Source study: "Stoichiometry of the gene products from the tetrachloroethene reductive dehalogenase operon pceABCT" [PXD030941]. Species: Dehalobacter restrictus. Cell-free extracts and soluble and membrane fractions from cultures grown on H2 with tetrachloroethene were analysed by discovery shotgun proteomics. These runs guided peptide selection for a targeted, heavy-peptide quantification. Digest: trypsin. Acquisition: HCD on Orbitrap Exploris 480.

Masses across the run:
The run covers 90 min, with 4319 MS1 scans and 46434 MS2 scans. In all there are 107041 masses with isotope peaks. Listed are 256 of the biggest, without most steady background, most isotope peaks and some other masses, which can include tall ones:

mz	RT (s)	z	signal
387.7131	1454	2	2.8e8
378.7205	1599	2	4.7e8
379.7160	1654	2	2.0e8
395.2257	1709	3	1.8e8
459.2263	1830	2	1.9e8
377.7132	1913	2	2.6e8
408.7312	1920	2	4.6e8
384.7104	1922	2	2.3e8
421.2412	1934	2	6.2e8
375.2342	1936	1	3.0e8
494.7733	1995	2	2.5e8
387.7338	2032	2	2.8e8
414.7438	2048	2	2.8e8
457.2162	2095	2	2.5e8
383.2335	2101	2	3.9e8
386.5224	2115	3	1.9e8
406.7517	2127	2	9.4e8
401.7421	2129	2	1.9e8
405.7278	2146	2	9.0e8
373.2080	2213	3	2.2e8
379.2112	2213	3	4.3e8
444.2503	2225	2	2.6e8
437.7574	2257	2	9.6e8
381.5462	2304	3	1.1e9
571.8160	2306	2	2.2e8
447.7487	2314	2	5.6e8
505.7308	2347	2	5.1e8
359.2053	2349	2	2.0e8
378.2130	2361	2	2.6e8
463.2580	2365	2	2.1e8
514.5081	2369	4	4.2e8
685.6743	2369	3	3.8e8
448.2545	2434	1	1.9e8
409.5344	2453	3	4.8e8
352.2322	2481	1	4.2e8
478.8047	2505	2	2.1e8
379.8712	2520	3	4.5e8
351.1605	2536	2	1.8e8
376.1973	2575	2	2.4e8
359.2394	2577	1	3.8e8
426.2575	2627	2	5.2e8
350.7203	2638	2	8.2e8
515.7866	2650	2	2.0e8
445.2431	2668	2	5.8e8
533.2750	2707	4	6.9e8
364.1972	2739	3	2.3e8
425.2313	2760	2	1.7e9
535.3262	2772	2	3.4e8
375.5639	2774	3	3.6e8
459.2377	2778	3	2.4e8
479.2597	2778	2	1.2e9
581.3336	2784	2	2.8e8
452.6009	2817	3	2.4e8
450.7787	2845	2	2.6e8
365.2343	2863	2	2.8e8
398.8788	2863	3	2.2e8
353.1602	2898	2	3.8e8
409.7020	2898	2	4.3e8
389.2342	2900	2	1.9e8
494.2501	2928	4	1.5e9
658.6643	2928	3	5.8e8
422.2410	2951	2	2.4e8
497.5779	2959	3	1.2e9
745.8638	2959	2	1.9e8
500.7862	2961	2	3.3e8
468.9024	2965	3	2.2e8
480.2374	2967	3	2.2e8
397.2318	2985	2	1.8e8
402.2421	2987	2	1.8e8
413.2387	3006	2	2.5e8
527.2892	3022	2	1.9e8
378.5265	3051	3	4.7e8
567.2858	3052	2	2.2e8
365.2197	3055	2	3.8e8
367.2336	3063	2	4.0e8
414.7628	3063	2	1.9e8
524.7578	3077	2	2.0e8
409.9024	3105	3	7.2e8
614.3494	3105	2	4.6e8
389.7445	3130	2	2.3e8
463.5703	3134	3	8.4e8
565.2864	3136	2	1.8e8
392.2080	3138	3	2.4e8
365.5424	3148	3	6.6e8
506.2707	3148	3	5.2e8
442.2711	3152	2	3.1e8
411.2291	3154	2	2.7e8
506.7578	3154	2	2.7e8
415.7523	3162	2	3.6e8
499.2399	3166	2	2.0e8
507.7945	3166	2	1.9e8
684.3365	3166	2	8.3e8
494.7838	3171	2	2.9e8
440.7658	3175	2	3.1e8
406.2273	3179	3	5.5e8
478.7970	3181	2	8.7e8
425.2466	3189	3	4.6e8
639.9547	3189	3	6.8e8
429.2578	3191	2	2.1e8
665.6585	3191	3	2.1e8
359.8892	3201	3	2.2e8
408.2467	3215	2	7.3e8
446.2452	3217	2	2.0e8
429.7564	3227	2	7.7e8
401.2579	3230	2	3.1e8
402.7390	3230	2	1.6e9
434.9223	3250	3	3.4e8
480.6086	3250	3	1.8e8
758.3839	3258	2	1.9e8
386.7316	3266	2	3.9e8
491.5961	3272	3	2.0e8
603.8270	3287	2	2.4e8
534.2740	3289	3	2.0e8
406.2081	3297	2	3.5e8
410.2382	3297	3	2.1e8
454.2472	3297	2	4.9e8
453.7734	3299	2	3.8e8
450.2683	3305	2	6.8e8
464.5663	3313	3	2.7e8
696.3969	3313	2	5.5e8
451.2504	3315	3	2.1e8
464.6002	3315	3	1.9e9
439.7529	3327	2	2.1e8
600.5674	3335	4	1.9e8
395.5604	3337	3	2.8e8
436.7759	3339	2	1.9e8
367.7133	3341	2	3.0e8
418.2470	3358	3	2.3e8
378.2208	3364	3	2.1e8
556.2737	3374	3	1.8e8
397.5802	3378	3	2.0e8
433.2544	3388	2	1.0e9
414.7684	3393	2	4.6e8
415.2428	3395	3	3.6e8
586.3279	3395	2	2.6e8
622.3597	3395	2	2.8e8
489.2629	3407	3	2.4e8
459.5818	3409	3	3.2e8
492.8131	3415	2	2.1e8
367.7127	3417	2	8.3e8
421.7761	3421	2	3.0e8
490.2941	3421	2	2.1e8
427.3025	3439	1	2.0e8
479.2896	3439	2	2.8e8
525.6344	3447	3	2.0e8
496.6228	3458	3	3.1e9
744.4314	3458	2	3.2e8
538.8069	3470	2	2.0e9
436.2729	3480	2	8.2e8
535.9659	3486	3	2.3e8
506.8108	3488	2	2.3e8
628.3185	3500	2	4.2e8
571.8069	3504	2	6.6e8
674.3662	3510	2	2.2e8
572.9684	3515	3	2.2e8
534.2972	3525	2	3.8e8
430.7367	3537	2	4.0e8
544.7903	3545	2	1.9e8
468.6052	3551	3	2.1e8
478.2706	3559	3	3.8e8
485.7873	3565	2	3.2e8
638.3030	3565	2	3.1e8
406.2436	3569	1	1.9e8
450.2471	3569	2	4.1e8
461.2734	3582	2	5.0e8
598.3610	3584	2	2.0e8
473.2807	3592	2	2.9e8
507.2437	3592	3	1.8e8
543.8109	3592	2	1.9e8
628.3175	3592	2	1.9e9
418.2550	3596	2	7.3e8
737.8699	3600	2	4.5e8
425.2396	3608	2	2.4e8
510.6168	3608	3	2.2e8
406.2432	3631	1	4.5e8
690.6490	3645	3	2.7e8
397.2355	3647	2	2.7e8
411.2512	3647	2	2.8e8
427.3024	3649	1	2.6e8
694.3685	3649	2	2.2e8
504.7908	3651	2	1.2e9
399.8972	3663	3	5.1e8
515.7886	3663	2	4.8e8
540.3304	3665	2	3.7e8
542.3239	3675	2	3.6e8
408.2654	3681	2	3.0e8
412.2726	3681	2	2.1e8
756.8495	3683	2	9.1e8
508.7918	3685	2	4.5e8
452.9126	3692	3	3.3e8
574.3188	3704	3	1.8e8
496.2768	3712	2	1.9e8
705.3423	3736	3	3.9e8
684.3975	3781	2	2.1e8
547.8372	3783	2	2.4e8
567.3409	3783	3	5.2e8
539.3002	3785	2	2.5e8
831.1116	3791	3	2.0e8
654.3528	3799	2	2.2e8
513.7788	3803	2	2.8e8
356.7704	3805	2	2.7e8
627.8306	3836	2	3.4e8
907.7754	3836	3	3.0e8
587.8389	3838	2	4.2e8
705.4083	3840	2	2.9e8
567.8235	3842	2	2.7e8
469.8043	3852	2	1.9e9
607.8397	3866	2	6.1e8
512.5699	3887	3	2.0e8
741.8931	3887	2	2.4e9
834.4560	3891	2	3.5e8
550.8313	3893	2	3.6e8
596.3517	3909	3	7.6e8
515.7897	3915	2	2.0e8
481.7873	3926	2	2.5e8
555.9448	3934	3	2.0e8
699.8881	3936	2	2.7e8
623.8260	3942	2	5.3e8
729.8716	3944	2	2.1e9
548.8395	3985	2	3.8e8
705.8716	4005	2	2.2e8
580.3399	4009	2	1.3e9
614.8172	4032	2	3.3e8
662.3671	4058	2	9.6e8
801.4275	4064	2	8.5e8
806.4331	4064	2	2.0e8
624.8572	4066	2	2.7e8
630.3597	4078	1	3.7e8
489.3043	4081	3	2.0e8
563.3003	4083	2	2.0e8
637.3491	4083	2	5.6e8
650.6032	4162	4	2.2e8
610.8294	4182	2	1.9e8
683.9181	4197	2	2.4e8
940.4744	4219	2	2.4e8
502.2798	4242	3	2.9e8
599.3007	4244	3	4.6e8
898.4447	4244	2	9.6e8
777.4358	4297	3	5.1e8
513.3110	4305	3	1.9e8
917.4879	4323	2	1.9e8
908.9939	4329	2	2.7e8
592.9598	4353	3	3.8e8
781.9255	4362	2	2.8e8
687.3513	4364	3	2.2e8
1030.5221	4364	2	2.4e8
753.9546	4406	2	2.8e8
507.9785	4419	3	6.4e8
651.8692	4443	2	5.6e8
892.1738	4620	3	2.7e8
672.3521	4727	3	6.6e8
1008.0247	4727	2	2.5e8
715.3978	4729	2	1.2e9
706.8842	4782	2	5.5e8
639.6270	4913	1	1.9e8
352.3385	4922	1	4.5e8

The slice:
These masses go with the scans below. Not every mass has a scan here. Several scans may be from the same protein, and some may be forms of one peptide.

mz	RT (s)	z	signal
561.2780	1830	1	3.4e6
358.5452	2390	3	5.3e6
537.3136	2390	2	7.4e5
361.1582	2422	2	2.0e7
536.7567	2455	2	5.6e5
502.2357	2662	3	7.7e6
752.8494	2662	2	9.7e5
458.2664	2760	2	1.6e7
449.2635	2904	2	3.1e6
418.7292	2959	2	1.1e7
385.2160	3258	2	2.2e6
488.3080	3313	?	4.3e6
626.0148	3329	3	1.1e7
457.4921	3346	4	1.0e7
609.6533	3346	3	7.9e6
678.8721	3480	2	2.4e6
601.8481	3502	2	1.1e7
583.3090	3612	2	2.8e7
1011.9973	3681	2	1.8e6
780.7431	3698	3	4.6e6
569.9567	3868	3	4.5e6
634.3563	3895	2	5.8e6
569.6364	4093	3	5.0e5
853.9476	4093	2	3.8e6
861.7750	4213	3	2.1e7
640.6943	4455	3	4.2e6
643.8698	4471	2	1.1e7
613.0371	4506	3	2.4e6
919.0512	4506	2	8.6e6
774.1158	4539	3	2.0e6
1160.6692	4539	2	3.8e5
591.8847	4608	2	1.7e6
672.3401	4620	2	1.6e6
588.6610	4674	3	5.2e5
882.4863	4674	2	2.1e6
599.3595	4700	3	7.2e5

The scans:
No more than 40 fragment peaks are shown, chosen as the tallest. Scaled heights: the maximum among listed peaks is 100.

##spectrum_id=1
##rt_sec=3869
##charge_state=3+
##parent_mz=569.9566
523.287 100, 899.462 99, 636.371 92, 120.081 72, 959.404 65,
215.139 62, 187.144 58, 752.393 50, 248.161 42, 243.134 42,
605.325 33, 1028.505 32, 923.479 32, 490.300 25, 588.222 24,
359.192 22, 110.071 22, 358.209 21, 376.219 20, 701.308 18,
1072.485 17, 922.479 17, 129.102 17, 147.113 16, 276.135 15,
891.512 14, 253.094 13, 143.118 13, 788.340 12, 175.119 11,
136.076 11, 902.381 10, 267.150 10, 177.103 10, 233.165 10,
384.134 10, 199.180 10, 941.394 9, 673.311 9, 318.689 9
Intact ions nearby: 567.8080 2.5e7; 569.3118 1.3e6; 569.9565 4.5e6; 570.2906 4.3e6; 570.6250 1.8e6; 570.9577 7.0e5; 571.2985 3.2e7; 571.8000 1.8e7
Suggested sequence: GFMHDLSGGGLLFQTK
Conf.: 99%
Annotated peaks:
Imm-H: 110.071
Imm-F: 120.081
y1-H2O: 129.102
y1: 147.113
a2: 177.103
y2: 248.161
int HD: 253.094
int FQ: 276.135
y5(2+): 318.689
y3-H2O: 358.209
y3-NH3: 359.192
y3: 376.219
int MHD: 384.134
y4: 523.287
b5: 588.222
y5: 636.371
a6: 673.311
b6: 701.308
b7: 788.340
b9: 902.381
b10-H2O: 941.394
b10: 959.404
b11: 1072.485

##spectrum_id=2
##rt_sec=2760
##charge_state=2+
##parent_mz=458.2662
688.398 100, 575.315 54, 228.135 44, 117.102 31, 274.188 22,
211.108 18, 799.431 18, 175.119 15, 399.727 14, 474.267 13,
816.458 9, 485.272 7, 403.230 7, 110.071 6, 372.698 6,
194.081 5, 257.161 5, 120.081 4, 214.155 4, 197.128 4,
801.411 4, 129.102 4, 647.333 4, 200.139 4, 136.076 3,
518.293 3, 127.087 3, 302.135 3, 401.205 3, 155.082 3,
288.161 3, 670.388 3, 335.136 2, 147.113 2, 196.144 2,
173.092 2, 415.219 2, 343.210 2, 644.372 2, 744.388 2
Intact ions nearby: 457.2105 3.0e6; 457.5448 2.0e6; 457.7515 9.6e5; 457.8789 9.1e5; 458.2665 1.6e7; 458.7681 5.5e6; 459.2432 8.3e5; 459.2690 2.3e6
Suggested sequence: VQITAEVR
Conf.: 99%
Annotated peaks:
int TA-H2O: 155.082
int TA: 173.092
y1: 175.119
a2: 200.139
b2-NH3: 211.108
b2: 228.135
y2-NH3: 257.161
y2: 274.188
y5(2+): 288.161
int TAE: 302.135
y7-H2O(2+): 399.727
int TAEV: 401.205
y3: 403.230
int ITAE: 415.219
y4: 474.267
y5: 575.315
y6-H2O: 670.388
y6: 688.398
y7-NH3: 799.431
y7: 816.458
Probable co-eluting peptide: LGPEEITR, charge 2, m/z 457.75; its peaks: y4 518.293, y5 647.333, y6 744.388, y7 801.411

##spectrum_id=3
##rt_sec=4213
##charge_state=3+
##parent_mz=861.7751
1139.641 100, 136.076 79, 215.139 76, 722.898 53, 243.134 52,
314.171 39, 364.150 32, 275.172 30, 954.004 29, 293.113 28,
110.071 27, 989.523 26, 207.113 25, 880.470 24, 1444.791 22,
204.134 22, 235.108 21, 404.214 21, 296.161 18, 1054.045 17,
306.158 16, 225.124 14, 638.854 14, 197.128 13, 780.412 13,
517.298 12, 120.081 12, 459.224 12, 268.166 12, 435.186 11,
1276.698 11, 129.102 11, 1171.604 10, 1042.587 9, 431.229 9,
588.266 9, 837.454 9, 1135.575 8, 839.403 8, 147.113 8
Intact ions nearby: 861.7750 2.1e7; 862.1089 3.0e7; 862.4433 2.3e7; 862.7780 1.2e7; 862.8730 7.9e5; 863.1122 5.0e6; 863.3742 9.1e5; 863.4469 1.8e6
Suggested sequence: ELAYEAFSIDPAHPAVQNLLEAGK
Conf.: 99%
Annotated peaks:
Imm-H: 110.071
Imm-F: 120.081
y1-H2O: 129.102
Imm-Y: 136.076
y1: 147.113
y2: 204.134
int AY-CO: 207.113
a2: 215.139
b2-H2O: 225.124
int AY: 235.108
b2: 243.134
int PAV: 268.166
y3: 275.172
int YE: 293.113
b3-H2O: 296.161
int PAH: 306.158
b3: 314.171
int AYE: 364.150
y4: 404.214
int AYEA: 435.186
b4-H2O: 459.224
y5: 517.298
b5-H2O: 588.266
y12(2+): 638.854
y14(2+): 722.898
y15(2+): 780.412
y17(2+): 880.470
y18(2+): 954.004
y19(2+): 989.523
y10: 1042.587
y20(2+): 1054.045
y21(2+): 1135.575
y11: 1139.641
y12: 1276.698
y14: 1444.791

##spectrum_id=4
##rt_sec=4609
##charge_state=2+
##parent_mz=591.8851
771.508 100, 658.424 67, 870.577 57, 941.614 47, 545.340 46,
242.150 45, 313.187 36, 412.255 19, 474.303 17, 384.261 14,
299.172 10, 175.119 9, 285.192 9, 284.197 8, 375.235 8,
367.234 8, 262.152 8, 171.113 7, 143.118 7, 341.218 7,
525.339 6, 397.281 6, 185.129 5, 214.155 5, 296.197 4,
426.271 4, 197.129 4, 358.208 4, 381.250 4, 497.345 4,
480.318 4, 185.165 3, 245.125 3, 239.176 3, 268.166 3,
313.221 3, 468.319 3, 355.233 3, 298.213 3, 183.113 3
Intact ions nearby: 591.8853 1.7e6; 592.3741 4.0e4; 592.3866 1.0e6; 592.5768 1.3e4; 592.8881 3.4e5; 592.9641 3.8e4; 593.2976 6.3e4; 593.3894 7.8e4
Suggested sequence: AGIAVILAVLSR
Conf.: 99%
Annotated peaks:
int GI-CO: 143.118
int GI: 171.113
y1: 175.119
int IA: 185.129
a3: 214.155
b3: 242.150
y2-NH3: 245.125
y2: 262.152
int IAV: 284.197
a4: 285.192
int ILA: 298.213
b4: 313.187
int GIAV: 341.218
y3-NH3: 358.208
y3: 375.235
a5: 384.261
int IAVI: 397.281
b5: 412.255
y4: 474.303
a6: 497.345
b6: 525.339
y5: 545.340
y6: 658.424
y7: 771.508
y8: 870.577
y9: 941.614

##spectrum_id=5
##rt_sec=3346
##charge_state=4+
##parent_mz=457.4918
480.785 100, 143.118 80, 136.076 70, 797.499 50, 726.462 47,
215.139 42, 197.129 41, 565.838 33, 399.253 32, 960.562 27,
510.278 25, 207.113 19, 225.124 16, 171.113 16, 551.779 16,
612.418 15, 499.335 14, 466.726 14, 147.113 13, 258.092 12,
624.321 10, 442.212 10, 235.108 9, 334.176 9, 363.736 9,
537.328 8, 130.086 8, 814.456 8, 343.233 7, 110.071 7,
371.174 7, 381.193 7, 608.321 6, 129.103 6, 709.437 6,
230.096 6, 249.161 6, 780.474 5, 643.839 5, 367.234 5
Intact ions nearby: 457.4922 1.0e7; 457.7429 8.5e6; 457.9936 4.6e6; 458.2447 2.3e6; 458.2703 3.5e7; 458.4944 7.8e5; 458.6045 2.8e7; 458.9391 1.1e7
Suggested sequence: GIPC(+57.02)LALGLGNHNPHTR
Conf.: 99%
Annotated peaks:
Imm-H: 110.071
a2: 143.118
b2: 171.113
int IPC(+57.02): 371.174
y6(2+): 381.193
int PC(+57.02)LA: 442.212
y8(2+): 466.726
y4: 510.278
y10(2+): 551.779
y11(2+): 608.321
y5: 624.321
y12(2+): 643.839
Probable co-eluting peptide: ELGLYANIRPVK, charge 3, m/z 458.27; its peaks: y1 147.113, y3 343.233, y4 499.335, y5 612.418, y6 726.462, y7 797.499, y8 960.562

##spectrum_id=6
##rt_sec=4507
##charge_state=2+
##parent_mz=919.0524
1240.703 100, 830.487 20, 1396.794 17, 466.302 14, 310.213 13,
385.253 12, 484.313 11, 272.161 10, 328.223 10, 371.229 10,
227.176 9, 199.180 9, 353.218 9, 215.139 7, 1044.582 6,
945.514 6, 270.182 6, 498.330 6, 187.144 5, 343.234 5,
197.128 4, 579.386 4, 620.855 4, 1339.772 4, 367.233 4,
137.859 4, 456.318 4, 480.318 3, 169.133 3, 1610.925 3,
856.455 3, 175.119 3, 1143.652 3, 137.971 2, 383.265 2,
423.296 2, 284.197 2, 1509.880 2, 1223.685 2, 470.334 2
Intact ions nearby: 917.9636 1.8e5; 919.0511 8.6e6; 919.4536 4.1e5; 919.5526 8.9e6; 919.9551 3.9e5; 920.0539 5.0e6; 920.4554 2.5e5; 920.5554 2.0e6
Suggested sequence: IITIGVPVVDGQFIPLR
Conf.: 99%
Annotated peaks:
int VP-CO: 169.133
y1: 175.119
int IT-CO: 187.144
int VP: 197.128
a2: 199.180
int IT: 215.139
b2: 227.176
int IGV: 270.182
int TIG: 272.161
b3-H2O: 310.213
b3: 328.223
int GVPV: 353.218
int IGVP: 367.233
int TIGV: 371.229
y3: 385.253
b4-H2O: 423.296
a5: 470.334
b5-H2O: 480.318
b5: 498.330
b6-H2O: 579.386
y11(2+): 620.855
y7: 830.487
y8: 945.514
y9: 1044.582
y10: 1143.652
y11-NH3: 1223.685
y11: 1240.703
b13: 1339.772
y13: 1396.794
y14: 1509.880
y15: 1610.925

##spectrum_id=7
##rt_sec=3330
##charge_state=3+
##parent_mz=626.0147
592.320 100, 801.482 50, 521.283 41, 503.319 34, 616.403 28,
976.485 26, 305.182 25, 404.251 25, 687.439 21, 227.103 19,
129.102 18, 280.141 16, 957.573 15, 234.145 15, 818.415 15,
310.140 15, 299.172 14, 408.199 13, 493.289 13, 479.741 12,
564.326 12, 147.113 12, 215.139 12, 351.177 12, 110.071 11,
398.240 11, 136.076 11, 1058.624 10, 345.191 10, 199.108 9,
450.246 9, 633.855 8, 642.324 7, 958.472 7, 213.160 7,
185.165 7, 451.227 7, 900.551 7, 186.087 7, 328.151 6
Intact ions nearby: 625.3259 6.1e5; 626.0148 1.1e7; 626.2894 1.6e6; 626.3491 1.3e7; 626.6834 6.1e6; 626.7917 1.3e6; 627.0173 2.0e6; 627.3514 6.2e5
Suggested sequence: AAHAGLAPETGVNAIVVASK
Conf.: 99%
Annotated peaks:
Imm-H: 110.071
y1-H2O: 129.102
y1: 147.113
int IV-CO: 185.165
int NA: 186.087
int PE-CO: 199.108
int IV: 213.160
int PE: 227.103
y2: 234.145
b3: 280.141
int NAI: 299.172
y3: 305.182
int PET-H2O: 310.140
int PET: 328.151
b8(2+): 345.191
b4: 351.177
int VNAI: 398.240
y4: 404.251
b5: 408.199
b10-H2O(2+): 451.227
b11-H2O(2+): 479.741
a6: 493.289
y5: 503.319
b6: 521.283
a7: 564.326
b7: 592.320
y6: 616.403
y13-H2O(2+): 633.855
y7: 687.439
y8: 801.482
b9: 818.415
y9: 900.551
y10: 957.573
b11-H2O: 958.472
b11: 976.485
y11: 1058.624

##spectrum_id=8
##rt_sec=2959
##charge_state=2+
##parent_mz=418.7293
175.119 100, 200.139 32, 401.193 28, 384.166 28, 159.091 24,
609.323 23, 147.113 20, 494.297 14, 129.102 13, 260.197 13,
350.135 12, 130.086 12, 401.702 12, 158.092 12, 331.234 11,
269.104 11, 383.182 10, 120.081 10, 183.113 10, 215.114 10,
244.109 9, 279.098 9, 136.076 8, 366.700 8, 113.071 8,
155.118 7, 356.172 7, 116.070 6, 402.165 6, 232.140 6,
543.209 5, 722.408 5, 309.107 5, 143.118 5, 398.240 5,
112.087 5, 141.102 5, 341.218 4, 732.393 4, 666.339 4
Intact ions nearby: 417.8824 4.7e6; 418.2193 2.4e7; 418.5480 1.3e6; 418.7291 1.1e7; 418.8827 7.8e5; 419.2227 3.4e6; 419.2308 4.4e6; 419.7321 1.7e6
Suggested sequence: NLDYALK
Conf.: 99%
Annotated peaks:
y1-H2O: 129.102
y1-NH3: 130.086
Imm-Y: 136.076
y1: 147.113
a2: 200.139
y2: 260.197
y3: 331.234
int DYA: 350.135
y4: 494.297
y5: 609.323
y6: 722.408

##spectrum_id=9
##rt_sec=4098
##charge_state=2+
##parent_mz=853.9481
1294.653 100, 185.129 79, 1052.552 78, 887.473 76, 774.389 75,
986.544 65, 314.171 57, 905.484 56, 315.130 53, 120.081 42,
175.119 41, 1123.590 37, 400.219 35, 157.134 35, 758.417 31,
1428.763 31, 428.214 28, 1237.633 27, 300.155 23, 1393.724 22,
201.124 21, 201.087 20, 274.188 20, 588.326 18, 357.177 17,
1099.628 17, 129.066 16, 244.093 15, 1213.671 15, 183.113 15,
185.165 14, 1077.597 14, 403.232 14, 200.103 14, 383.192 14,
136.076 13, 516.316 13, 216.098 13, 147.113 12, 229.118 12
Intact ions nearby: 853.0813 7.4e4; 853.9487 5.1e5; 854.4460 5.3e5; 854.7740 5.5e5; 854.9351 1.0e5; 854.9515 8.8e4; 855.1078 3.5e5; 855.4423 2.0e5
Suggested sequence: IAEVGNAFFNQLEVR
Conf.: 99%
Annotated peaks:
Imm-F: 120.081
a2: 157.134
y1: 175.119
b2: 185.129
int AE: 201.087
int EV-CO: 201.124
int EV: 229.118
y2: 274.188
int AEV: 300.155
b3: 314.171
int AEVG: 357.177
y3: 403.232
y4: 516.316
y6: 758.417
y7-H2O: 887.473
y7: 905.484
y8: 1052.552
y9: 1123.590
y10: 1237.633
y11: 1294.653
y12: 1393.724
Probable co-eluting peptide: AGADIIETNTFGGTNIVLGEYHLR, charge 3, m/z 854.44; its peaks: b2 129.066, b3 200.103, b4 315.130, b5 428.214, y4 588.326, y6 774.389, y8 986.544, y9 1099.628, y10 1213.671, y13 1428.763

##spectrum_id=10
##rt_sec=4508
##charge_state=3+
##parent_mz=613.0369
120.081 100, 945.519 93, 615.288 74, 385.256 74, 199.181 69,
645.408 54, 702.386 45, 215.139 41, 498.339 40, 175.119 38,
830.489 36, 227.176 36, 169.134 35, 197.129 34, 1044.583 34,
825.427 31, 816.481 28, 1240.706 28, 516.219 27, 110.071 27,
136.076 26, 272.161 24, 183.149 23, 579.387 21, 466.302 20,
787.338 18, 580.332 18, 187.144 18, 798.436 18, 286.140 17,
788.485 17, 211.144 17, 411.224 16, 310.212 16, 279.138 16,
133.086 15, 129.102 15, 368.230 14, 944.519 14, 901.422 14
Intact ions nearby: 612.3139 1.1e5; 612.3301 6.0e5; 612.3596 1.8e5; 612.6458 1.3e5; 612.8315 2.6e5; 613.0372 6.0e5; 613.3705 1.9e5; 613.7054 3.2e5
The same neutral mass as scan 6, at another charge and at about the same time. Shared peaks include scan 6's b2, y1, y3, y7, y8, y9 and y11.
Suggested sequence: IITIGVPVVDGQFIPLR
Conf.: 99%
Annotated peaks:
Imm-F: 120.081
int VP-CO: 169.134
y1: 175.119
int IP-CO: 183.149
int IT-CO: 187.144
int VP: 197.129
a2: 199.181
int IP: 211.144
int IT: 215.139
b2: 227.176
int TIG: 272.161
b3-H2O: 310.212
y3-NH3: 368.230
y3: 385.256
int PVVD: 411.224
y4: 498.339
b6-H2O: 579.387
y5: 645.408
y7: 830.489
y8: 945.519
y9: 1044.583
y11: 1240.706

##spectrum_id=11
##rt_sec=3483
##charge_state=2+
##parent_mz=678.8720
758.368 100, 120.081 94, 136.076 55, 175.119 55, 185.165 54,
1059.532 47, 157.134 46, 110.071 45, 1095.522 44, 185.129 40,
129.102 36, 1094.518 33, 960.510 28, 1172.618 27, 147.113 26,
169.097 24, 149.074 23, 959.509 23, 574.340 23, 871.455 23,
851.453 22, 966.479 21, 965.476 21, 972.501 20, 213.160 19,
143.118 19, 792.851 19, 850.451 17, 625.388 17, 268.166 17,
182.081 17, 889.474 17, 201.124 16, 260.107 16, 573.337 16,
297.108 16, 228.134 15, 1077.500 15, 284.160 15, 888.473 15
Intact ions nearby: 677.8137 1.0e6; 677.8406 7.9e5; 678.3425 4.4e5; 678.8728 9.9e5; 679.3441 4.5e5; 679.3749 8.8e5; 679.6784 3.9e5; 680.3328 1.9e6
Suggested sequence: AILSTLPEEEVR
Conf.: 99%
Annotated peaks:
a2: 157.134
y1: 175.119
b2: 185.129
y6: 758.368
y7: 871.455
y8: 972.501
y9: 1059.532
y10: 1172.618

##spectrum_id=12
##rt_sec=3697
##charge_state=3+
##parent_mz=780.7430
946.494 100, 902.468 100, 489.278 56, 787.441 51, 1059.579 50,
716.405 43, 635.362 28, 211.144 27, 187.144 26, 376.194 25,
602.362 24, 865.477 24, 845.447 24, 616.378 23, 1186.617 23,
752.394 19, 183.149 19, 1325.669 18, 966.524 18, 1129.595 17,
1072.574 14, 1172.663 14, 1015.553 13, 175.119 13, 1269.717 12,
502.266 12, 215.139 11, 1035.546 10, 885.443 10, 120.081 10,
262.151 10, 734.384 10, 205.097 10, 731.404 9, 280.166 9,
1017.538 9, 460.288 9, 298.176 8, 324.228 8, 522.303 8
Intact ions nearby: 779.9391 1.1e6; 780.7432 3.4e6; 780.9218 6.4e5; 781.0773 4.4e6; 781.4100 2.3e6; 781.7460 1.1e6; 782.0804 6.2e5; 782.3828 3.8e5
Suggested sequence: TLGIHTELTSTGGGLDANILNSR
Conf.: 99%
Annotated peaks:
y1: 175.119
a2: 187.144
b2: 215.139
y2: 262.151
y3: 376.194
y4: 489.278
b5: 522.303
y5: 602.362
y6: 716.405
b7-H2O: 734.384
b7: 752.394
y7: 787.441
b8: 865.477
y8-NH3: 885.443
y8: 902.468
b9: 966.524
y9: 1015.553
b10-H2O: 1035.546
y10: 1072.574
y11: 1129.595
y12: 1186.617
b14: 1325.669
Probable co-eluting peptide: FGSPLITNDGVTIAR, charge 2, m/z 780.92; its peaks: b2 205.097, y4 460.288, b5 502.266, y6 616.378, y7 731.404, y8 845.447, y9 946.494, y10 1059.579, y11 1172.663, y12 1269.717

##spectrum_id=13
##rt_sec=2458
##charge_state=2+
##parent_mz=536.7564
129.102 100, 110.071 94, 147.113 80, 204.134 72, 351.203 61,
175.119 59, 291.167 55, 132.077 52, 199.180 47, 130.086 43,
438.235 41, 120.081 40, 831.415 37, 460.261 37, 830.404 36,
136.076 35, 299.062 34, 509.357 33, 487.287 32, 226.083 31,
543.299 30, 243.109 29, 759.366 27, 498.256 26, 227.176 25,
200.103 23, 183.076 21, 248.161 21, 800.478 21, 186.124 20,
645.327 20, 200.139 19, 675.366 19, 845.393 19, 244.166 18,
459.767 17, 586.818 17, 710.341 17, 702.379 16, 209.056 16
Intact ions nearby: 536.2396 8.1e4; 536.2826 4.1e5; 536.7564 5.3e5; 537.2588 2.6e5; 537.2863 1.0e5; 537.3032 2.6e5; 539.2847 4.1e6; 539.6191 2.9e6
Suggested sequence: NQANFSYTK
Conf.: 99%
Annotated peaks:
Imm-F: 120.081
y1-H2O: 129.102
y1-NH3: 130.086
Imm-Y: 136.076
y1: 147.113
b2-NH3: 226.083
b2: 243.109
y2: 248.161
y4: 498.256
y5: 645.327
y6: 759.366
y7: 830.404
y7 iso1: 831.415

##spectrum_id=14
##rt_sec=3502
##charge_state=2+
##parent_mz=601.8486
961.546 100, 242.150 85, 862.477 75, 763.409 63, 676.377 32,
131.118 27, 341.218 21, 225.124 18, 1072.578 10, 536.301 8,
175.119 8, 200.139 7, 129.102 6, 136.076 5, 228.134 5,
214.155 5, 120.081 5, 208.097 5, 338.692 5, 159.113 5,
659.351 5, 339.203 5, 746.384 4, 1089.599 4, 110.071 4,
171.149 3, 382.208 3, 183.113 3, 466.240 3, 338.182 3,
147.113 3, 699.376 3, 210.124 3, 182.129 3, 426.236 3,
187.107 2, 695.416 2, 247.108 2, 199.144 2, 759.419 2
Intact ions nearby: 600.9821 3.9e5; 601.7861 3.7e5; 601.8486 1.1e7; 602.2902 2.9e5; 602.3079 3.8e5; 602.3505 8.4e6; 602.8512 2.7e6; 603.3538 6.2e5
Suggested sequence: IQVVSPLQYR
Conf.: 99%
Annotated peaks:
Imm-Y: 136.076
int VS-CO: 159.113
int VV-CO: 171.149
y1: 175.119
int VS: 187.107
int VV: 199.144
int QV-CO: 200.139
a2: 214.155
b2-NH3: 225.124
int QV: 228.134
b2: 242.150
y2: 338.182
y5(2+): 338.692
int PLQ: 339.203
b3: 341.218
y6(2+): 382.208
int SPLQ: 426.236
y3: 466.240
y9-H2O(2+): 536.301
y5-NH3: 659.351
y5: 676.377
y6-NH3: 746.384
y6: 763.409
y7: 862.477
y8: 961.546
y9-NH3: 1072.578
y9: 1089.599

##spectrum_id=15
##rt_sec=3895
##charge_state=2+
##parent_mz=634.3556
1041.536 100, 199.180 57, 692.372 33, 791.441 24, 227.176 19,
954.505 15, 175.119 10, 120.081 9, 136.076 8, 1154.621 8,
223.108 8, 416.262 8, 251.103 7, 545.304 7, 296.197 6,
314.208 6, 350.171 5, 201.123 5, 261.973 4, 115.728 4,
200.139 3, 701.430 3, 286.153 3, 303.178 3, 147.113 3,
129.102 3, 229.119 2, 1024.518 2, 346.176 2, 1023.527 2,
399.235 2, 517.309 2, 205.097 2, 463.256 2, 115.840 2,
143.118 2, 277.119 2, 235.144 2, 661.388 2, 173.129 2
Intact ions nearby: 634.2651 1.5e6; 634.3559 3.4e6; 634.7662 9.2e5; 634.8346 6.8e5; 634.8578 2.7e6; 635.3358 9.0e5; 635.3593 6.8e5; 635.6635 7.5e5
Suggested sequence: IISYVFELQR
Conf.: 99%
Annotated peaks:
Imm-F: 120.081
Imm-Y: 136.076
int IS-CO: 173.129
y1: 175.119
a2: 199.180
int IS: 201.123
int SY-CO: 223.108
b2: 227.176
int SY: 251.103
int FE: 277.119
y2-NH3: 286.153
b3-H2O: 296.197
y2: 303.178
b3: 314.208
int SYV: 350.171
y3-NH3: 399.235
y3: 416.262
int ISYV: 463.256
y4: 545.304
y5: 692.372
y6: 791.441
y7: 954.505
y8-H2O: 1023.527
y8-NH3: 1024.518
y8: 1041.536
y9: 1154.621

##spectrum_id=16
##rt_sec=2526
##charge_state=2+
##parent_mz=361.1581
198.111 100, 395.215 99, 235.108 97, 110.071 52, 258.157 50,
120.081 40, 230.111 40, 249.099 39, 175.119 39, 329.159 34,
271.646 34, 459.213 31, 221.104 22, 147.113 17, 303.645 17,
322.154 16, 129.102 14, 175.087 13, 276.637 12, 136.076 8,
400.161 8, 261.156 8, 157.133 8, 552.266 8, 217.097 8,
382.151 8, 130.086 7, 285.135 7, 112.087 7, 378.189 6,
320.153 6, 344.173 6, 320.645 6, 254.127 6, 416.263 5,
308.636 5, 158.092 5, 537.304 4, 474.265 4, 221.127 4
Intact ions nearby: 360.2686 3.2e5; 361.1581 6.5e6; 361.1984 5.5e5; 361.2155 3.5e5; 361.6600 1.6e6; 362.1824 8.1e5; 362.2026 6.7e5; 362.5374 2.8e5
Suggested sequence: unidentified

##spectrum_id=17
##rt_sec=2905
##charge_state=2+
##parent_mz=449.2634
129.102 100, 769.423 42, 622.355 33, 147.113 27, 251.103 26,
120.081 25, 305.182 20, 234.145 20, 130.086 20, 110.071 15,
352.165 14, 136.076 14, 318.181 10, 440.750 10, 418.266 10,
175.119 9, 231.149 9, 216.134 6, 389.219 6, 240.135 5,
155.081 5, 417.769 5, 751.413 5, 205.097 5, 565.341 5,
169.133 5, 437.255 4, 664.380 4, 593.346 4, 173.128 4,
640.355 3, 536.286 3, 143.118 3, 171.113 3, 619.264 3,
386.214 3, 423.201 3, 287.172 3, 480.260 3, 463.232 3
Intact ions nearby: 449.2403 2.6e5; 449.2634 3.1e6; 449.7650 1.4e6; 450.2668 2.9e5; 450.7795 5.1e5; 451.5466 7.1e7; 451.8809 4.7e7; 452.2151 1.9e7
Suggested sequence: KFGFIASK
Conf.: 99%
Annotated peaks:
Imm-F: 120.081
y1-H2O: 129.102
y1-NH3: 130.086
y1: 147.113
int FG: 205.097
y2-H2O: 216.134
y2: 234.145
y3-H2O: 287.172
y3: 305.182
int GFI: 318.181
int FGF: 352.165
int GFIA: 389.219
y4: 418.266
precursor-NH3(2+): 440.750
b4-NH3: 463.232
b4: 480.260
b5: 593.346
y6: 622.355
b6: 664.380
b7: 751.413
y7: 769.423

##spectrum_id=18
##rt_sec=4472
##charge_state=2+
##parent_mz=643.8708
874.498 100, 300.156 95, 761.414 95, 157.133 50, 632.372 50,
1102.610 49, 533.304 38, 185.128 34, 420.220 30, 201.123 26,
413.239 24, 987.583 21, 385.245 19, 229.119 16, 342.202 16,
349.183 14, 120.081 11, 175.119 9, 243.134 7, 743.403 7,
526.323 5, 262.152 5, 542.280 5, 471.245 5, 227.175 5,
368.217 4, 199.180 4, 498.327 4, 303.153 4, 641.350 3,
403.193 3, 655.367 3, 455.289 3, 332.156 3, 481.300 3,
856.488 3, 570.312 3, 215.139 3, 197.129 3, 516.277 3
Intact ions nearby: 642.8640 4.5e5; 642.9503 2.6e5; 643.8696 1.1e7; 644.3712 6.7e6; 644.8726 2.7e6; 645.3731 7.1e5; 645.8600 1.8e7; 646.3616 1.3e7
Suggested sequence: ALDILEVLASSR
Conf.: 99%
Annotated peaks:
a2: 157.133
y1: 175.119
b2: 185.128
int IL-CO: 199.180
int LD-CO: 201.123
int LE-CO: 215.139
int IL: 227.175
int LD: 229.119
int LE: 243.134
y2: 262.152
b3: 300.156
y3-NH3: 332.156
int LDI: 342.202
y3: 349.183
a4: 385.245
y4-NH3: 403.193
b4: 413.239
y4: 420.220
int LDIL: 455.289
int DILE: 471.245
a5: 498.327
y5-NH3: 516.277
b5: 526.323
y5: 533.304
y6: 632.372
b6: 655.367
y7-H2O: 743.403
y7: 761.414
y8-H2O: 856.488
y8: 874.498
y9: 987.583
y10: 1102.610

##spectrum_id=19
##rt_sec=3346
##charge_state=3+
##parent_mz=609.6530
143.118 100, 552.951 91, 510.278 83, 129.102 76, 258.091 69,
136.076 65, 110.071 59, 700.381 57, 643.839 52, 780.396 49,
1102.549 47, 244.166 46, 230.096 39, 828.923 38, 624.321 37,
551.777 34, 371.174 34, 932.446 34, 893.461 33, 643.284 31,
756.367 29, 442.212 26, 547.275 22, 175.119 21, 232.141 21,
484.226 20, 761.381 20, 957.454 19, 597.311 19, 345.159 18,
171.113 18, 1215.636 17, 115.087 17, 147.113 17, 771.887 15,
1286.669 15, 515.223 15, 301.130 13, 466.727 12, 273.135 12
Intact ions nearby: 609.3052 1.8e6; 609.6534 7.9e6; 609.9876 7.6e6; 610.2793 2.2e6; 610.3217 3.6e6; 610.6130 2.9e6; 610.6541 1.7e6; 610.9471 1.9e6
Same neutral mass as scan 5, at another charge and at about the same time. The peaks in common include scan 5's b2, y4, y5, y8(2+), y10(2+) and y12(2+).
Suggested sequence: GIPC(+57.02)LALGLGNHNPHTR
Conf.: 99%
Annotated peaks:
Imm-H: 110.071
a2: 143.118
b2: 171.113
y1: 175.119
int PC(+57.02)-CO: 230.096
int PC(+57.02): 258.091
int C(+57.02)LA: 345.159
int IPC(+57.02): 371.174
int PC(+57.02)LA: 442.212
y8(2+): 466.727
y4: 510.278
y10(2+): 551.777
y15(3+): 552.951
y5: 624.321
y12(2+): 643.839
y13(2+): 700.381
y6: 761.381
y14-NH3(2+): 771.887
y14(2+): 780.396
y15(2+): 828.923
y8: 932.446
y10: 1102.549
y11: 1215.636
y12: 1286.669

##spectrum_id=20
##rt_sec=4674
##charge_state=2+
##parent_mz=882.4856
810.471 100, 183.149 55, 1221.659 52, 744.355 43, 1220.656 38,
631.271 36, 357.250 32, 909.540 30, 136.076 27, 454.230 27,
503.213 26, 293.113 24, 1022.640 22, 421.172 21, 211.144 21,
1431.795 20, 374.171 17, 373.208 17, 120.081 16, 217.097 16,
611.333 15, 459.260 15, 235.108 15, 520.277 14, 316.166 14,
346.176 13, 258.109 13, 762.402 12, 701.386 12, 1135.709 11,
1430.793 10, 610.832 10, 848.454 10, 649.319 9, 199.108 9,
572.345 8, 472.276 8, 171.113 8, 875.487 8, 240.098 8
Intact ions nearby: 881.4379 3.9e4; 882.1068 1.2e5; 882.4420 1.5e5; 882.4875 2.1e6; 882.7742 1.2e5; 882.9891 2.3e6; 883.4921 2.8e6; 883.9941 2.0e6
Suggested sequence: FSVPIPTFIIEFPEK
Conf.: 99%
Annotated peaks:
Imm-F: 120.081
b2-H2O: 217.097
b2: 235.108
b3-H2O: 316.166
int PTF: 346.176
y3: 373.208
int EFP: 374.171
int IPTF: 459.260
int EFPE: 503.213
y4: 520.277
int PTFII: 572.345
y10(2+): 610.832
y5: 649.319
int PTFIIE: 701.386
y6: 762.402
y7: 875.487
y10: 1220.656
y10 iso1: 1221.659
y12: 1430.793

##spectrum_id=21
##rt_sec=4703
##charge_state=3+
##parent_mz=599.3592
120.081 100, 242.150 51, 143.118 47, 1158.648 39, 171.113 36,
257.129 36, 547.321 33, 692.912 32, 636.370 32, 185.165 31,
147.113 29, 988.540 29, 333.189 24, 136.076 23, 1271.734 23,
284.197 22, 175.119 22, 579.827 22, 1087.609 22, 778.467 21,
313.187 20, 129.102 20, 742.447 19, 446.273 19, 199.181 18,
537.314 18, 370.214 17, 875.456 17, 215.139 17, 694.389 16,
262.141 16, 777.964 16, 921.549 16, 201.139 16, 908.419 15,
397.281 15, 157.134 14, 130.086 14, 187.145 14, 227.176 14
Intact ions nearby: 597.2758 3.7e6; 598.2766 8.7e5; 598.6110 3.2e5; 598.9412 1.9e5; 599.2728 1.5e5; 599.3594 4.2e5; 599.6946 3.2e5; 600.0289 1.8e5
Compared with scan 4, this peptide measures about 613.30 Da heavier. The peaks in common include that scan's b3 and b4. Shifted by that mass: that scan's y2 to 875.456 (y7 here), y3 to 988.540 (y8 here), y4 to 1087.609 (y9 here), y5 to 1158.648 (y10 here), y6 to 1271.734 (y11 here).
Suggested sequence: AGIAVILAVLSRLQEDK
Conf.: 99%
Annotated peaks:
y1-H2O: 129.102
y1-NH3: 130.086
y1: 147.113
b3: 242.150
y2: 262.141
int IAV: 284.197
b4: 313.187
int IAVI: 397.281
y10(2+): 579.827
y11(2+): 636.370
y12(2+): 692.912
y13(2+): 742.447
y14(2+): 777.964
y14(2+) iso1: 778.467
y7: 875.456
y8: 988.540
y9: 1087.609
y10: 1158.648
y11: 1271.734

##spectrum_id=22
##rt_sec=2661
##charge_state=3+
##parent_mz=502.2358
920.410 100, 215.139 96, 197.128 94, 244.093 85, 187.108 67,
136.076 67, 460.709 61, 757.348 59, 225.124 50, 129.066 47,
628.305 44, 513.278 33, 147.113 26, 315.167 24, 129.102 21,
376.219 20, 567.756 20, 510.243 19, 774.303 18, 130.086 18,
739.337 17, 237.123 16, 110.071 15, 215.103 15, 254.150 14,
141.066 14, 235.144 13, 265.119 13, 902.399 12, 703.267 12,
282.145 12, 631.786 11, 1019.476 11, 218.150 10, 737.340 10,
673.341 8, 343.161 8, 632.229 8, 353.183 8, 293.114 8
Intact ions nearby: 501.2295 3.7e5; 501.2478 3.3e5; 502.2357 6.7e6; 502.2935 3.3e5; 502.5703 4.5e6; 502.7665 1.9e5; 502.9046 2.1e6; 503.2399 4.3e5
Suggested sequence: ELGADVYEDHSAAK
Conf.: 99%
Annotated peaks:
Imm-H: 110.071
int GA: 129.066
y1-H2O: 129.102
y1-NH3: 130.086
Imm-Y: 136.076
y1: 147.113
int DV-CO: 187.108
int DV: 215.103
a2: 215.139
y2: 218.150
b2-H2O: 225.124
int GAD: 244.093
int YE-CO: 265.119
b3-H2O: 282.145
int YE: 293.114
int GADV: 343.161
b4-H2O: 353.183
y4: 376.219
y8(2+): 460.709
y9(2+): 510.243
y5: 513.278
y10(2+): 567.756
y6: 628.305
y12(2+): 631.786
y7-H2O: 739.337
y7: 757.348
y8-H2O: 902.399
y8: 920.410
y9: 1019.476

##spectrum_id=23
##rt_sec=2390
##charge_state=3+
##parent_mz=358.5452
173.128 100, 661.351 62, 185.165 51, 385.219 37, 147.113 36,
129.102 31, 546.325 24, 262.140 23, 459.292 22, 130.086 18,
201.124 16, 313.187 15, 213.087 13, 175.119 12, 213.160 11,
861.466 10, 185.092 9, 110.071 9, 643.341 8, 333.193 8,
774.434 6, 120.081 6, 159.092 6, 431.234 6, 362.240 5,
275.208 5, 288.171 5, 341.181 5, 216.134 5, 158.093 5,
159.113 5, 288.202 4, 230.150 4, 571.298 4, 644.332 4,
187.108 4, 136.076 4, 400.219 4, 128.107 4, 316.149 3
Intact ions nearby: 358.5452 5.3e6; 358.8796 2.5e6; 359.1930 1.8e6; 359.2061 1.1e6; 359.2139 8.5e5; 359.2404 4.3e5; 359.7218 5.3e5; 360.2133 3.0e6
Suggested sequence: LVSIDSPSKK
Conf.: 99%
Annotated peaks:
y1-H2O: 129.102
y1-NH3: 130.086
y1: 147.113
int VS-CO: 159.113
int SI-CO: 173.128
int SP: 185.092
a2: 185.165
int VS: 187.108
int SI: 201.124
b2: 213.160
int SK: 216.134
y4(2+): 230.150
y2: 275.208
int PSK: 313.187
int SID: 316.149
y3: 362.240
int SPSK: 400.219
y8(2+): 431.234
y4: 459.292
y5: 546.325
y6-H2O: 643.341
y6: 661.351
y7: 774.434
y8: 861.466

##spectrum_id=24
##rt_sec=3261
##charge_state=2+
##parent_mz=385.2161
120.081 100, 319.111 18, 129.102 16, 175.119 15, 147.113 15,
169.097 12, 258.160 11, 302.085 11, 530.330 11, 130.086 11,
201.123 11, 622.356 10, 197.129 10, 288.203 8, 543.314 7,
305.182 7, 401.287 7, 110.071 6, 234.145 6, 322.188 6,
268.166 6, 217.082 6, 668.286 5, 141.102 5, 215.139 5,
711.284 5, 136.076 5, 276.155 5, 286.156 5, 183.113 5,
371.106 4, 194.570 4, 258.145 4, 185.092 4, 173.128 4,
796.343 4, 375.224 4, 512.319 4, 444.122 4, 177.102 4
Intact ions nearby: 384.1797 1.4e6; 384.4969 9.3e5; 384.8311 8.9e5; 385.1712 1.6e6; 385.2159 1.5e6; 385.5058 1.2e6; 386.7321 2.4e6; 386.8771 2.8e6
Against scan 17, this peptide measures about 128.09 Da lighter. Shared peaks include scan 17's y1, y2, y3 and y6.
Suggested sequence: FGFIASK
Conf.: 95%
Annotated peaks:
Imm-F: 120.081
y1-H2O: 129.102
y1-NH3: 130.086
y1: 147.113
a2: 177.102
y4-NH3(2+): 201.123
y2: 234.145
y3: 305.182
y6: 622.356

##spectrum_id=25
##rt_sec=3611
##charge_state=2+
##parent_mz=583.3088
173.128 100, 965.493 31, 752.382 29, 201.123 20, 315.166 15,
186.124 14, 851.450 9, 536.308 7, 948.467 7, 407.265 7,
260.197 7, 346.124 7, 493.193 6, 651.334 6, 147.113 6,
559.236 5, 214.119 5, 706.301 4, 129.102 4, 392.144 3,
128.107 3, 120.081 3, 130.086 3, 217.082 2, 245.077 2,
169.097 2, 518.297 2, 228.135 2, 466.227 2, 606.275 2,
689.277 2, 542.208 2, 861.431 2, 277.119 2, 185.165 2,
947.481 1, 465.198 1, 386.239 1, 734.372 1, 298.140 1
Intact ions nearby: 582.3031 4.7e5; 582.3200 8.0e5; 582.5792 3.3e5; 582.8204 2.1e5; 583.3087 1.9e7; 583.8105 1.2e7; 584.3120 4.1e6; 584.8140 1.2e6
Suggested sequence: SINVTDEFLK
Conf.: 99%
Annotated peaks:
Imm-F: 120.081
y1-H2O: 129.102
y1-NH3: 130.086
y1: 147.113
a2: 173.128
int NV-CO: 186.124
b2: 201.123
int NV: 214.119
int TD: 217.082
int IN: 228.135
int DE: 245.077
y2: 260.197
int EF: 277.119
b3-NH3: 298.140
b3: 315.166
int TDE: 346.124
int DEF: 392.144
y3: 407.265
int TDEF: 493.193
y4-H2O: 518.297
y4: 536.308
y5: 651.334
y6-H2O: 734.372
y6: 752.382
y7: 851.450
y8-H2O: 947.481
y8-NH3: 948.467
y8: 965.493

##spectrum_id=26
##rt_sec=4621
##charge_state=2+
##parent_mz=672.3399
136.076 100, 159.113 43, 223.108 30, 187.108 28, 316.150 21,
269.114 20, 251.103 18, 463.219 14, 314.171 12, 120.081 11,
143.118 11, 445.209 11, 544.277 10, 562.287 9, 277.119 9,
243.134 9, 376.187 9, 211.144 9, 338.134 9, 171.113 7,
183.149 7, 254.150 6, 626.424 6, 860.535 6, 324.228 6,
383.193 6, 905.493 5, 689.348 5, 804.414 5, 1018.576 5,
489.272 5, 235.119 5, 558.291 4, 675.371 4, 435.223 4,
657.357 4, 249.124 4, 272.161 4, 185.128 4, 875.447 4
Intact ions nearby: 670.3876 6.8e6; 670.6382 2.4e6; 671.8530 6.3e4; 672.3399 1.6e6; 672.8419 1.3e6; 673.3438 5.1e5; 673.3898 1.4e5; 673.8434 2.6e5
Suggested sequence: SVEFVLEALSYS
Conf.: 99%
Annotated peaks:
Imm-F: 120.081
Imm-Y: 136.076
a2: 159.113
int AL: 185.128
b2: 187.108
int LE: 243.134
int EF-CO: 249.124
y2-H2O: 251.103
int ALS-H2O: 254.150
y2: 269.114
int ALS: 272.161
int EF: 277.119
int LEA: 314.171
b3: 316.150
y3-H2O: 338.134
int VEF: 376.187
a4: 435.223
b4-H2O: 445.209
b4: 463.219
int EFVL: 489.272
b5-H2O: 544.277
b5: 562.287
b6-H2O: 657.357
b6: 675.371
b7: 804.414
b8: 875.447

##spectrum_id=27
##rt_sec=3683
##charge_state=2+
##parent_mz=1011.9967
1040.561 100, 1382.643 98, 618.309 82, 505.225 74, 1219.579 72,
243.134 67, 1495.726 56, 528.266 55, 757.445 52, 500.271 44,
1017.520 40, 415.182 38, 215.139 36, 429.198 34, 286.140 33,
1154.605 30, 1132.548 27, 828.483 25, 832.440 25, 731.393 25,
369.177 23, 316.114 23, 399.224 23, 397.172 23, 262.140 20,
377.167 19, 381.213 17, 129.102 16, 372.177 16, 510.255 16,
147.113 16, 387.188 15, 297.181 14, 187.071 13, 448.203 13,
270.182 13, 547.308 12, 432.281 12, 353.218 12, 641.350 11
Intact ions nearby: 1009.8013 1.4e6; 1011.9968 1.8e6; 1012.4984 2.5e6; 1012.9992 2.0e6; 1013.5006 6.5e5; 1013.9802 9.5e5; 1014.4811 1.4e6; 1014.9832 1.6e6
Suggested sequence: IEEGVIYSDGQTILGADDK
Conf.: 99%
Annotated peaks:
y1-H2O: 129.102
y1: 147.113
int EG: 187.071
a2: 215.139
b2: 243.134
y2: 262.140
int GVI: 270.182
int EGV: 286.140
int EEG: 316.114
b3: 372.177
y3: 377.167
int EGVI: 399.224
int EEGV: 415.182
b4: 429.198
y4: 448.203
a5: 500.271
y5: 505.225
b5-H2O: 510.255
b5: 528.266
y6: 618.309
b6: 641.350
y7: 731.393
y8: 832.440
y10: 1017.520
y11: 1132.548
y12: 1219.579
y13: 1382.643
y14: 1495.726

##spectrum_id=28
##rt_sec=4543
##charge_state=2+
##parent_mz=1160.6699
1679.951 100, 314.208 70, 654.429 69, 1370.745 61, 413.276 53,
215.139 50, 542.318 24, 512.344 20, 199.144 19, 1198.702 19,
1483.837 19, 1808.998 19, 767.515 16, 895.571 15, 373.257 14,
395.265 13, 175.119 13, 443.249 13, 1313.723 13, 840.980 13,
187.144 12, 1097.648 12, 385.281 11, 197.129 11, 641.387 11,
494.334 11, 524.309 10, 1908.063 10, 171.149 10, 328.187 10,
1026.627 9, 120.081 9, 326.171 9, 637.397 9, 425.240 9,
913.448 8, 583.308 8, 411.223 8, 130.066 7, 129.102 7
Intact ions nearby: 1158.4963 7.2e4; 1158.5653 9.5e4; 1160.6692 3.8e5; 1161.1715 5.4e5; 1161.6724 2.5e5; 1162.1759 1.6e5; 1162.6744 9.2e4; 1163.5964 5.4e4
Suggested sequence: TLVVVEPVIGDTAMQIPAIVVR
Conf.: 99%
Annotated peaks:
int VV-CO: 171.149
y1: 175.119
a2: 187.144
b2-H2O: 197.129
int VV: 199.144
b2: 215.139
b3: 314.208
int VEP: 326.171
int VVE: 328.187
y3: 373.257
a4: 385.281
b4-H2O: 395.265
b4: 413.276
int VVEP: 425.240
b5-H2O: 494.334
b5: 512.344
int PVIGDT: 583.308
y6-NH3: 637.397
b6: 641.387
y6: 654.429
y7: 767.515
y8: 895.571
y10: 1097.648
y11: 1198.702
y12: 1313.723
y13: 1370.745
y14: 1483.837
y16: 1679.951
y17: 1808.998
y18: 1908.063

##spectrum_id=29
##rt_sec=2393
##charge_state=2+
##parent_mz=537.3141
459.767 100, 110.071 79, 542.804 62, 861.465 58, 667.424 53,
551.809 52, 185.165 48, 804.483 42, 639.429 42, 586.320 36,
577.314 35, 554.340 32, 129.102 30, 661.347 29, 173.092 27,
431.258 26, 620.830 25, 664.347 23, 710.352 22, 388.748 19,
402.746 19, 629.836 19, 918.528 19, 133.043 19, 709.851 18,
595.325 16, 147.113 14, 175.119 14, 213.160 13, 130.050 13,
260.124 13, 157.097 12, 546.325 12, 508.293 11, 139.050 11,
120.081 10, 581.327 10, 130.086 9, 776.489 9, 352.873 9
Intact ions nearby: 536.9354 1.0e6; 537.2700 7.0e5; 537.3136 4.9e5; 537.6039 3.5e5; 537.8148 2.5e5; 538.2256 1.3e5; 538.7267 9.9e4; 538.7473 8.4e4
Same neutral mass as scan 23, in a different charge state and at about the same time. The peaks in common include scan 23's b2, y1, y5, y6 and y8.
Suggested sequence: LVSIDSPSKK
Conf.: 90%
Annotated peaks:
y1-H2O: 129.102
y1-NH3: 130.086
y1: 147.113
a2: 185.165
b2: 213.160
y5: 546.325
y6: 661.347
y8: 861.465

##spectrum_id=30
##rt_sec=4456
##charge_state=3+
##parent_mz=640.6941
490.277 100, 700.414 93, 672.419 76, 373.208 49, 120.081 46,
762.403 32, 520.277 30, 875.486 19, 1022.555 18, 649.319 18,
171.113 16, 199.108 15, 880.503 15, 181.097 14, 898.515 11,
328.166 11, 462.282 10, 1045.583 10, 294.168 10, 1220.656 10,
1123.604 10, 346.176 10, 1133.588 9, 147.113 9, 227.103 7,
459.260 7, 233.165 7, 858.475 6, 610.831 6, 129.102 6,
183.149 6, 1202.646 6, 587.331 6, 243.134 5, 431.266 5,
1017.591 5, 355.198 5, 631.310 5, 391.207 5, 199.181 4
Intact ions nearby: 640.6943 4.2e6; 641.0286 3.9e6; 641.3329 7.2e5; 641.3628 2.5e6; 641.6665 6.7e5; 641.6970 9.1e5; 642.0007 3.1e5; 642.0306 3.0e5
Compared with scan 20, this peptide measures about 156.10 Da heavier. The peaks in common include that scan's y3, y4, y5, y6, y7, y10 and y10(2+). Shifted by that mass: that scan's b2 to 391.207 (b3 here).
Suggested sequence: RFSVPIPTFIIEFPEK
Conf.: 99%
Annotated peaks:
Imm-F: 120.081
y1-H2O: 129.102
y1: 147.113
int PT-CO: 171.113
int PT-H2O: 181.097
int PT: 199.108
int PE: 227.103
int IE: 243.134
b5(2+): 294.168
int PTF-H2O: 328.166
int PTF: 346.176
y3-H2O: 355.198
y3: 373.208
b3: 391.207
int IPTF: 459.260
a4: 462.282
b4: 490.277
y4: 520.277
b5: 587.331
y10(2+): 610.831
y5-H2O: 631.310
y5: 649.319
a6: 672.419
b6: 700.414
y6: 762.403
y7: 875.486
b8-H2O: 880.503
b8: 898.515
a9: 1017.591
y8: 1022.555
b9: 1045.583
y9: 1123.604
y10-H2O: 1202.646
y10: 1220.656

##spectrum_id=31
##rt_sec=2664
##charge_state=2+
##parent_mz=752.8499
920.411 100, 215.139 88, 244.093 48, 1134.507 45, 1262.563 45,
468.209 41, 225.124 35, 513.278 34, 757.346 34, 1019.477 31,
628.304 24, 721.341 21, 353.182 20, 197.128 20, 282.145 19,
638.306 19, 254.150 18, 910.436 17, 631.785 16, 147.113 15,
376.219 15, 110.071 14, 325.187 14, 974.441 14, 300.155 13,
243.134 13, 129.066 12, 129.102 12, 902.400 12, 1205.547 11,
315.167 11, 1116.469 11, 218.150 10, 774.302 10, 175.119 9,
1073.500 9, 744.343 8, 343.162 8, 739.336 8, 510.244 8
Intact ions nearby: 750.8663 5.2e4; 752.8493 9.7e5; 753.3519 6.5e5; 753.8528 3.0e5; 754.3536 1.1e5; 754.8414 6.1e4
The same neutral mass as scan 22, at another charge and at about the same time. The peaks in common include that scan's y4, y5, y6, y7, y8, y9, y9(2+) and y12(2+).
Suggested sequence: ELGADVYEDHSAAK
Conf.: 99%
Annotated peaks:
Imm-H: 110.071
int GA: 129.066
y1-H2O: 129.102
y1: 147.113
a2: 215.139
y2: 218.150
b2-H2O: 225.124
b2: 243.134
int GAD: 244.093
b3-H2O: 282.145
b3: 300.155
int GADV: 343.162
b4-H2O: 353.182
y4: 376.219
b5-H2O: 468.209
y9(2+): 510.244
y5: 513.278
y6: 628.304
y12(2+): 631.785
y7-H2O: 739.336
precursor-NH3(2+): 744.343
y7: 757.346
y8-H2O: 902.400
y8: 920.411
y9: 1019.477
y10: 1134.507
y11: 1205.547
y12: 1262.563

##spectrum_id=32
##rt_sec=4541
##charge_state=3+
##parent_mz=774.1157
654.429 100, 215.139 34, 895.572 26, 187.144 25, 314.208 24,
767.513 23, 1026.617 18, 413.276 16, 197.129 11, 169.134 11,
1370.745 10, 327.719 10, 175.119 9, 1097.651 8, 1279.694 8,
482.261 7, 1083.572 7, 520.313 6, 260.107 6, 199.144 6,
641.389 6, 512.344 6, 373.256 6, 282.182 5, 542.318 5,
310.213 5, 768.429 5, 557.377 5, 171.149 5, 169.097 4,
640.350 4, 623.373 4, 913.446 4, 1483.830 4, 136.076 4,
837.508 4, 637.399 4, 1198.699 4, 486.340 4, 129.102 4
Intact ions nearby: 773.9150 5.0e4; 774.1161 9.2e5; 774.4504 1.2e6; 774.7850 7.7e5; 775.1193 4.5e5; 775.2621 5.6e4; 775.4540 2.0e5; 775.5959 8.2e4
The same neutral mass as scan 28, in a different charge state and at about the same time. Shared peaks include scan 28's y3, y6, y7, y8, y10, y11, y13 and y14.
Suggested sequence: TLVVVEPVIGDTAMQIPAIVVR
Conf.: 99%
Annotated peaks:
int PA: 169.097
int VV-CO: 171.149
y1: 175.119
a2: 187.144
b2-H2O: 197.129
int VV: 199.144
b2: 215.139
int MQ: 260.107
int IPA: 282.182
int PVI: 310.213
b3: 314.208
y6(2+): 327.719
y3: 373.256
b4: 413.276
int PVIGD: 482.261
y4: 486.340
b5: 512.344
y5: 557.377
b6-H2O: 623.373
y6-NH3: 637.399
b6: 641.389
y6: 654.429
y7: 767.513
b8: 837.508
y8: 895.572
y9: 1026.617
y10: 1097.651
y11: 1198.699
y13: 1370.745
y14: 1483.830

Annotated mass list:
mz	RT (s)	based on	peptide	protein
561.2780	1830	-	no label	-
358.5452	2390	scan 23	LVSIDSPSKK	M20/M25/M40 family metallo-hydrolase (A0A857DDU2)
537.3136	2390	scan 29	LVSIDSPSKK	M20/M25/M40 family metallo-hydrolase (A0A857DDU2)
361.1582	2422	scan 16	no label	-
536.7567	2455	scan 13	NQANFSYTK	M20/M25/M40 family metallo-hydrolase (A0A857DDU2)
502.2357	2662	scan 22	ELGADVYEDHSAAK	M20/M25/M40 family metallo-hydrolase (A0A857DDU2)
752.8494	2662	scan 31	ELGADVYEDHSAAK	M20/M25/M40 family metallo-hydrolase (A0A857DDU2)
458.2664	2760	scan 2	VQITAEVR	M20/M25/M40 family metallo-hydrolase (A0A857DDU2)
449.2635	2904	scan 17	KFGFIASK	rnpA
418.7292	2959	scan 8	NLDYALK	M20/M25/M40 family metallo-hydrolase (A0A857DDU2)
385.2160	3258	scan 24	FGFIASK	rnpA
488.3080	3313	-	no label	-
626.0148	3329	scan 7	AAHAGLAPETGVNAIVVASK	M20/M25/M40 family metallo-hydrolase (A0A857DDU2)
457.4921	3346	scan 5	GIPC(+57.02)LALGLGNHNPHTR	M20/M25/M40 family metallo-hydrolase (A0A857DDU2)
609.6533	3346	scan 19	GIPC(+57.02)LALGLGNHNPHTR	M20/M25/M40 family metallo-hydrolase (A0A857DDU2)
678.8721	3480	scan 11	AILSTLPEEEVR	Glycerol operon regulatory protein (A0A857DKN4)
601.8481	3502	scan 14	IQVVSPLQYR	Pilus assembly protein PilZ (A0A857DLG8)
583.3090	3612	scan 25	SINVTDEFLK	M20/M25/M40 family metallo-hydrolase (A0A857DDU2)
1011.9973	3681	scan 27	IEEGVIYSDGQTILGADDK	M20/M25/M40 family metallo-hydrolase (A0A857DDU2)
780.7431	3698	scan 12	TLGIHTELTSTGGGLDANILNSR	M20/M25/M40 family metallo-hydrolase (A0A857DDU2)
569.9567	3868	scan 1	GFMHDLSGGGLLFQTK	Pilus assembly protein PilZ (A0A857DLG8)
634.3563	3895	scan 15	IISYVFELQR	Pilus assembly protein PilZ (A0A857DLG8)
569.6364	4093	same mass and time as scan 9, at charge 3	IAEVGNAFFNQLEVR	Glycerol operon regulatory protein (A0A857DKN4)
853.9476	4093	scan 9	IAEVGNAFFNQLEVR	Glycerol operon regulatory protein (A0A857DKN4)
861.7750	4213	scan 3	ELAYEAFSIDPAHPAVQNLLEAGK	M20/M25/M40 family metallo-hydrolase (A0A857DDU2)
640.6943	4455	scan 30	RFSVPIPTFIIEFPEK	Pilus assembly protein PilZ (A0A857DLG8)
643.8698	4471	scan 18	ALDILEVLASSR	Glycerol operon regulatory protein (A0A857DKN4)
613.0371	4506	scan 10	IITIGVPVVDGQFIPLR	Pilus assembly protein PilZ (A0A857DLG8)
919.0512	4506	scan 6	IITIGVPVVDGQFIPLR	Pilus assembly protein PilZ (A0A857DLG8)
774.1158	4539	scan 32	TLVVVEPVIGDTAMQIPAIVVR	Pilus assembly protein PilZ (A0A857DLG8)
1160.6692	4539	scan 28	TLVVVEPVIGDTAMQIPAIVVR	Pilus assembly protein PilZ (A0A857DLG8)
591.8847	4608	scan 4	AGIAVILAVLSR	M20/M25/M40 family metallo-hydrolase (A0A857DDU2)
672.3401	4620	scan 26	SVEFVLEALSYS	M20/M25/M40 family metallo-hydrolase (A0A857DDU2)
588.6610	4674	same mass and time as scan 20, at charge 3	FSVPIPTFIIEFPEK	Pilus assembly protein PilZ (A0A857DLG8)
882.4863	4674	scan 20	FSVPIPTFIIEFPEK	Pilus assembly protein PilZ (A0A857DLG8)
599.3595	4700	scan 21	AGIAVILAVLSRLQEDK	M20/M25/M40 family metallo-hydrolase (A0A857DDU2)

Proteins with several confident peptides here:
- Scans 1, 6, 10, 14, 15, 20, 28, 30 and 32: 7 peptides of Pilus assembly protein PilZ (GQ588_11545, A0A857DLG8). These scans cover residues 37-53, 78-93, 105-114, 127-142, 149-170 and 197-206 of its 214 residues.
- Scans 2, 3, 4, 5, 7, 8, 12, 13, 19, 21, 22, 23, 25, 26, 27, 29 and 31: 14 peptides of M20/M25/M40 family metallo-hydrolase (GQ588_01350, A0A857DDU2). These scans cover residues 2-21, 35-48, 89-124, 148-154, 188-207, 241-248, 273-345 and 357-368 of its 368 residues.
- Scans 9, 11 and 18: 3 peptides of Glycerol operon regulatory protein (GQ588_13080, A0A857DKN4). These scans cover residues 12-23, 70-84 and 144-155 of its 255 residues.
- Scans 17 and 24: 2 peptides of Ribonuclease P protein component (rnpA, A0A857DKC6). These scans cover residues 40-47 of its 114 residues.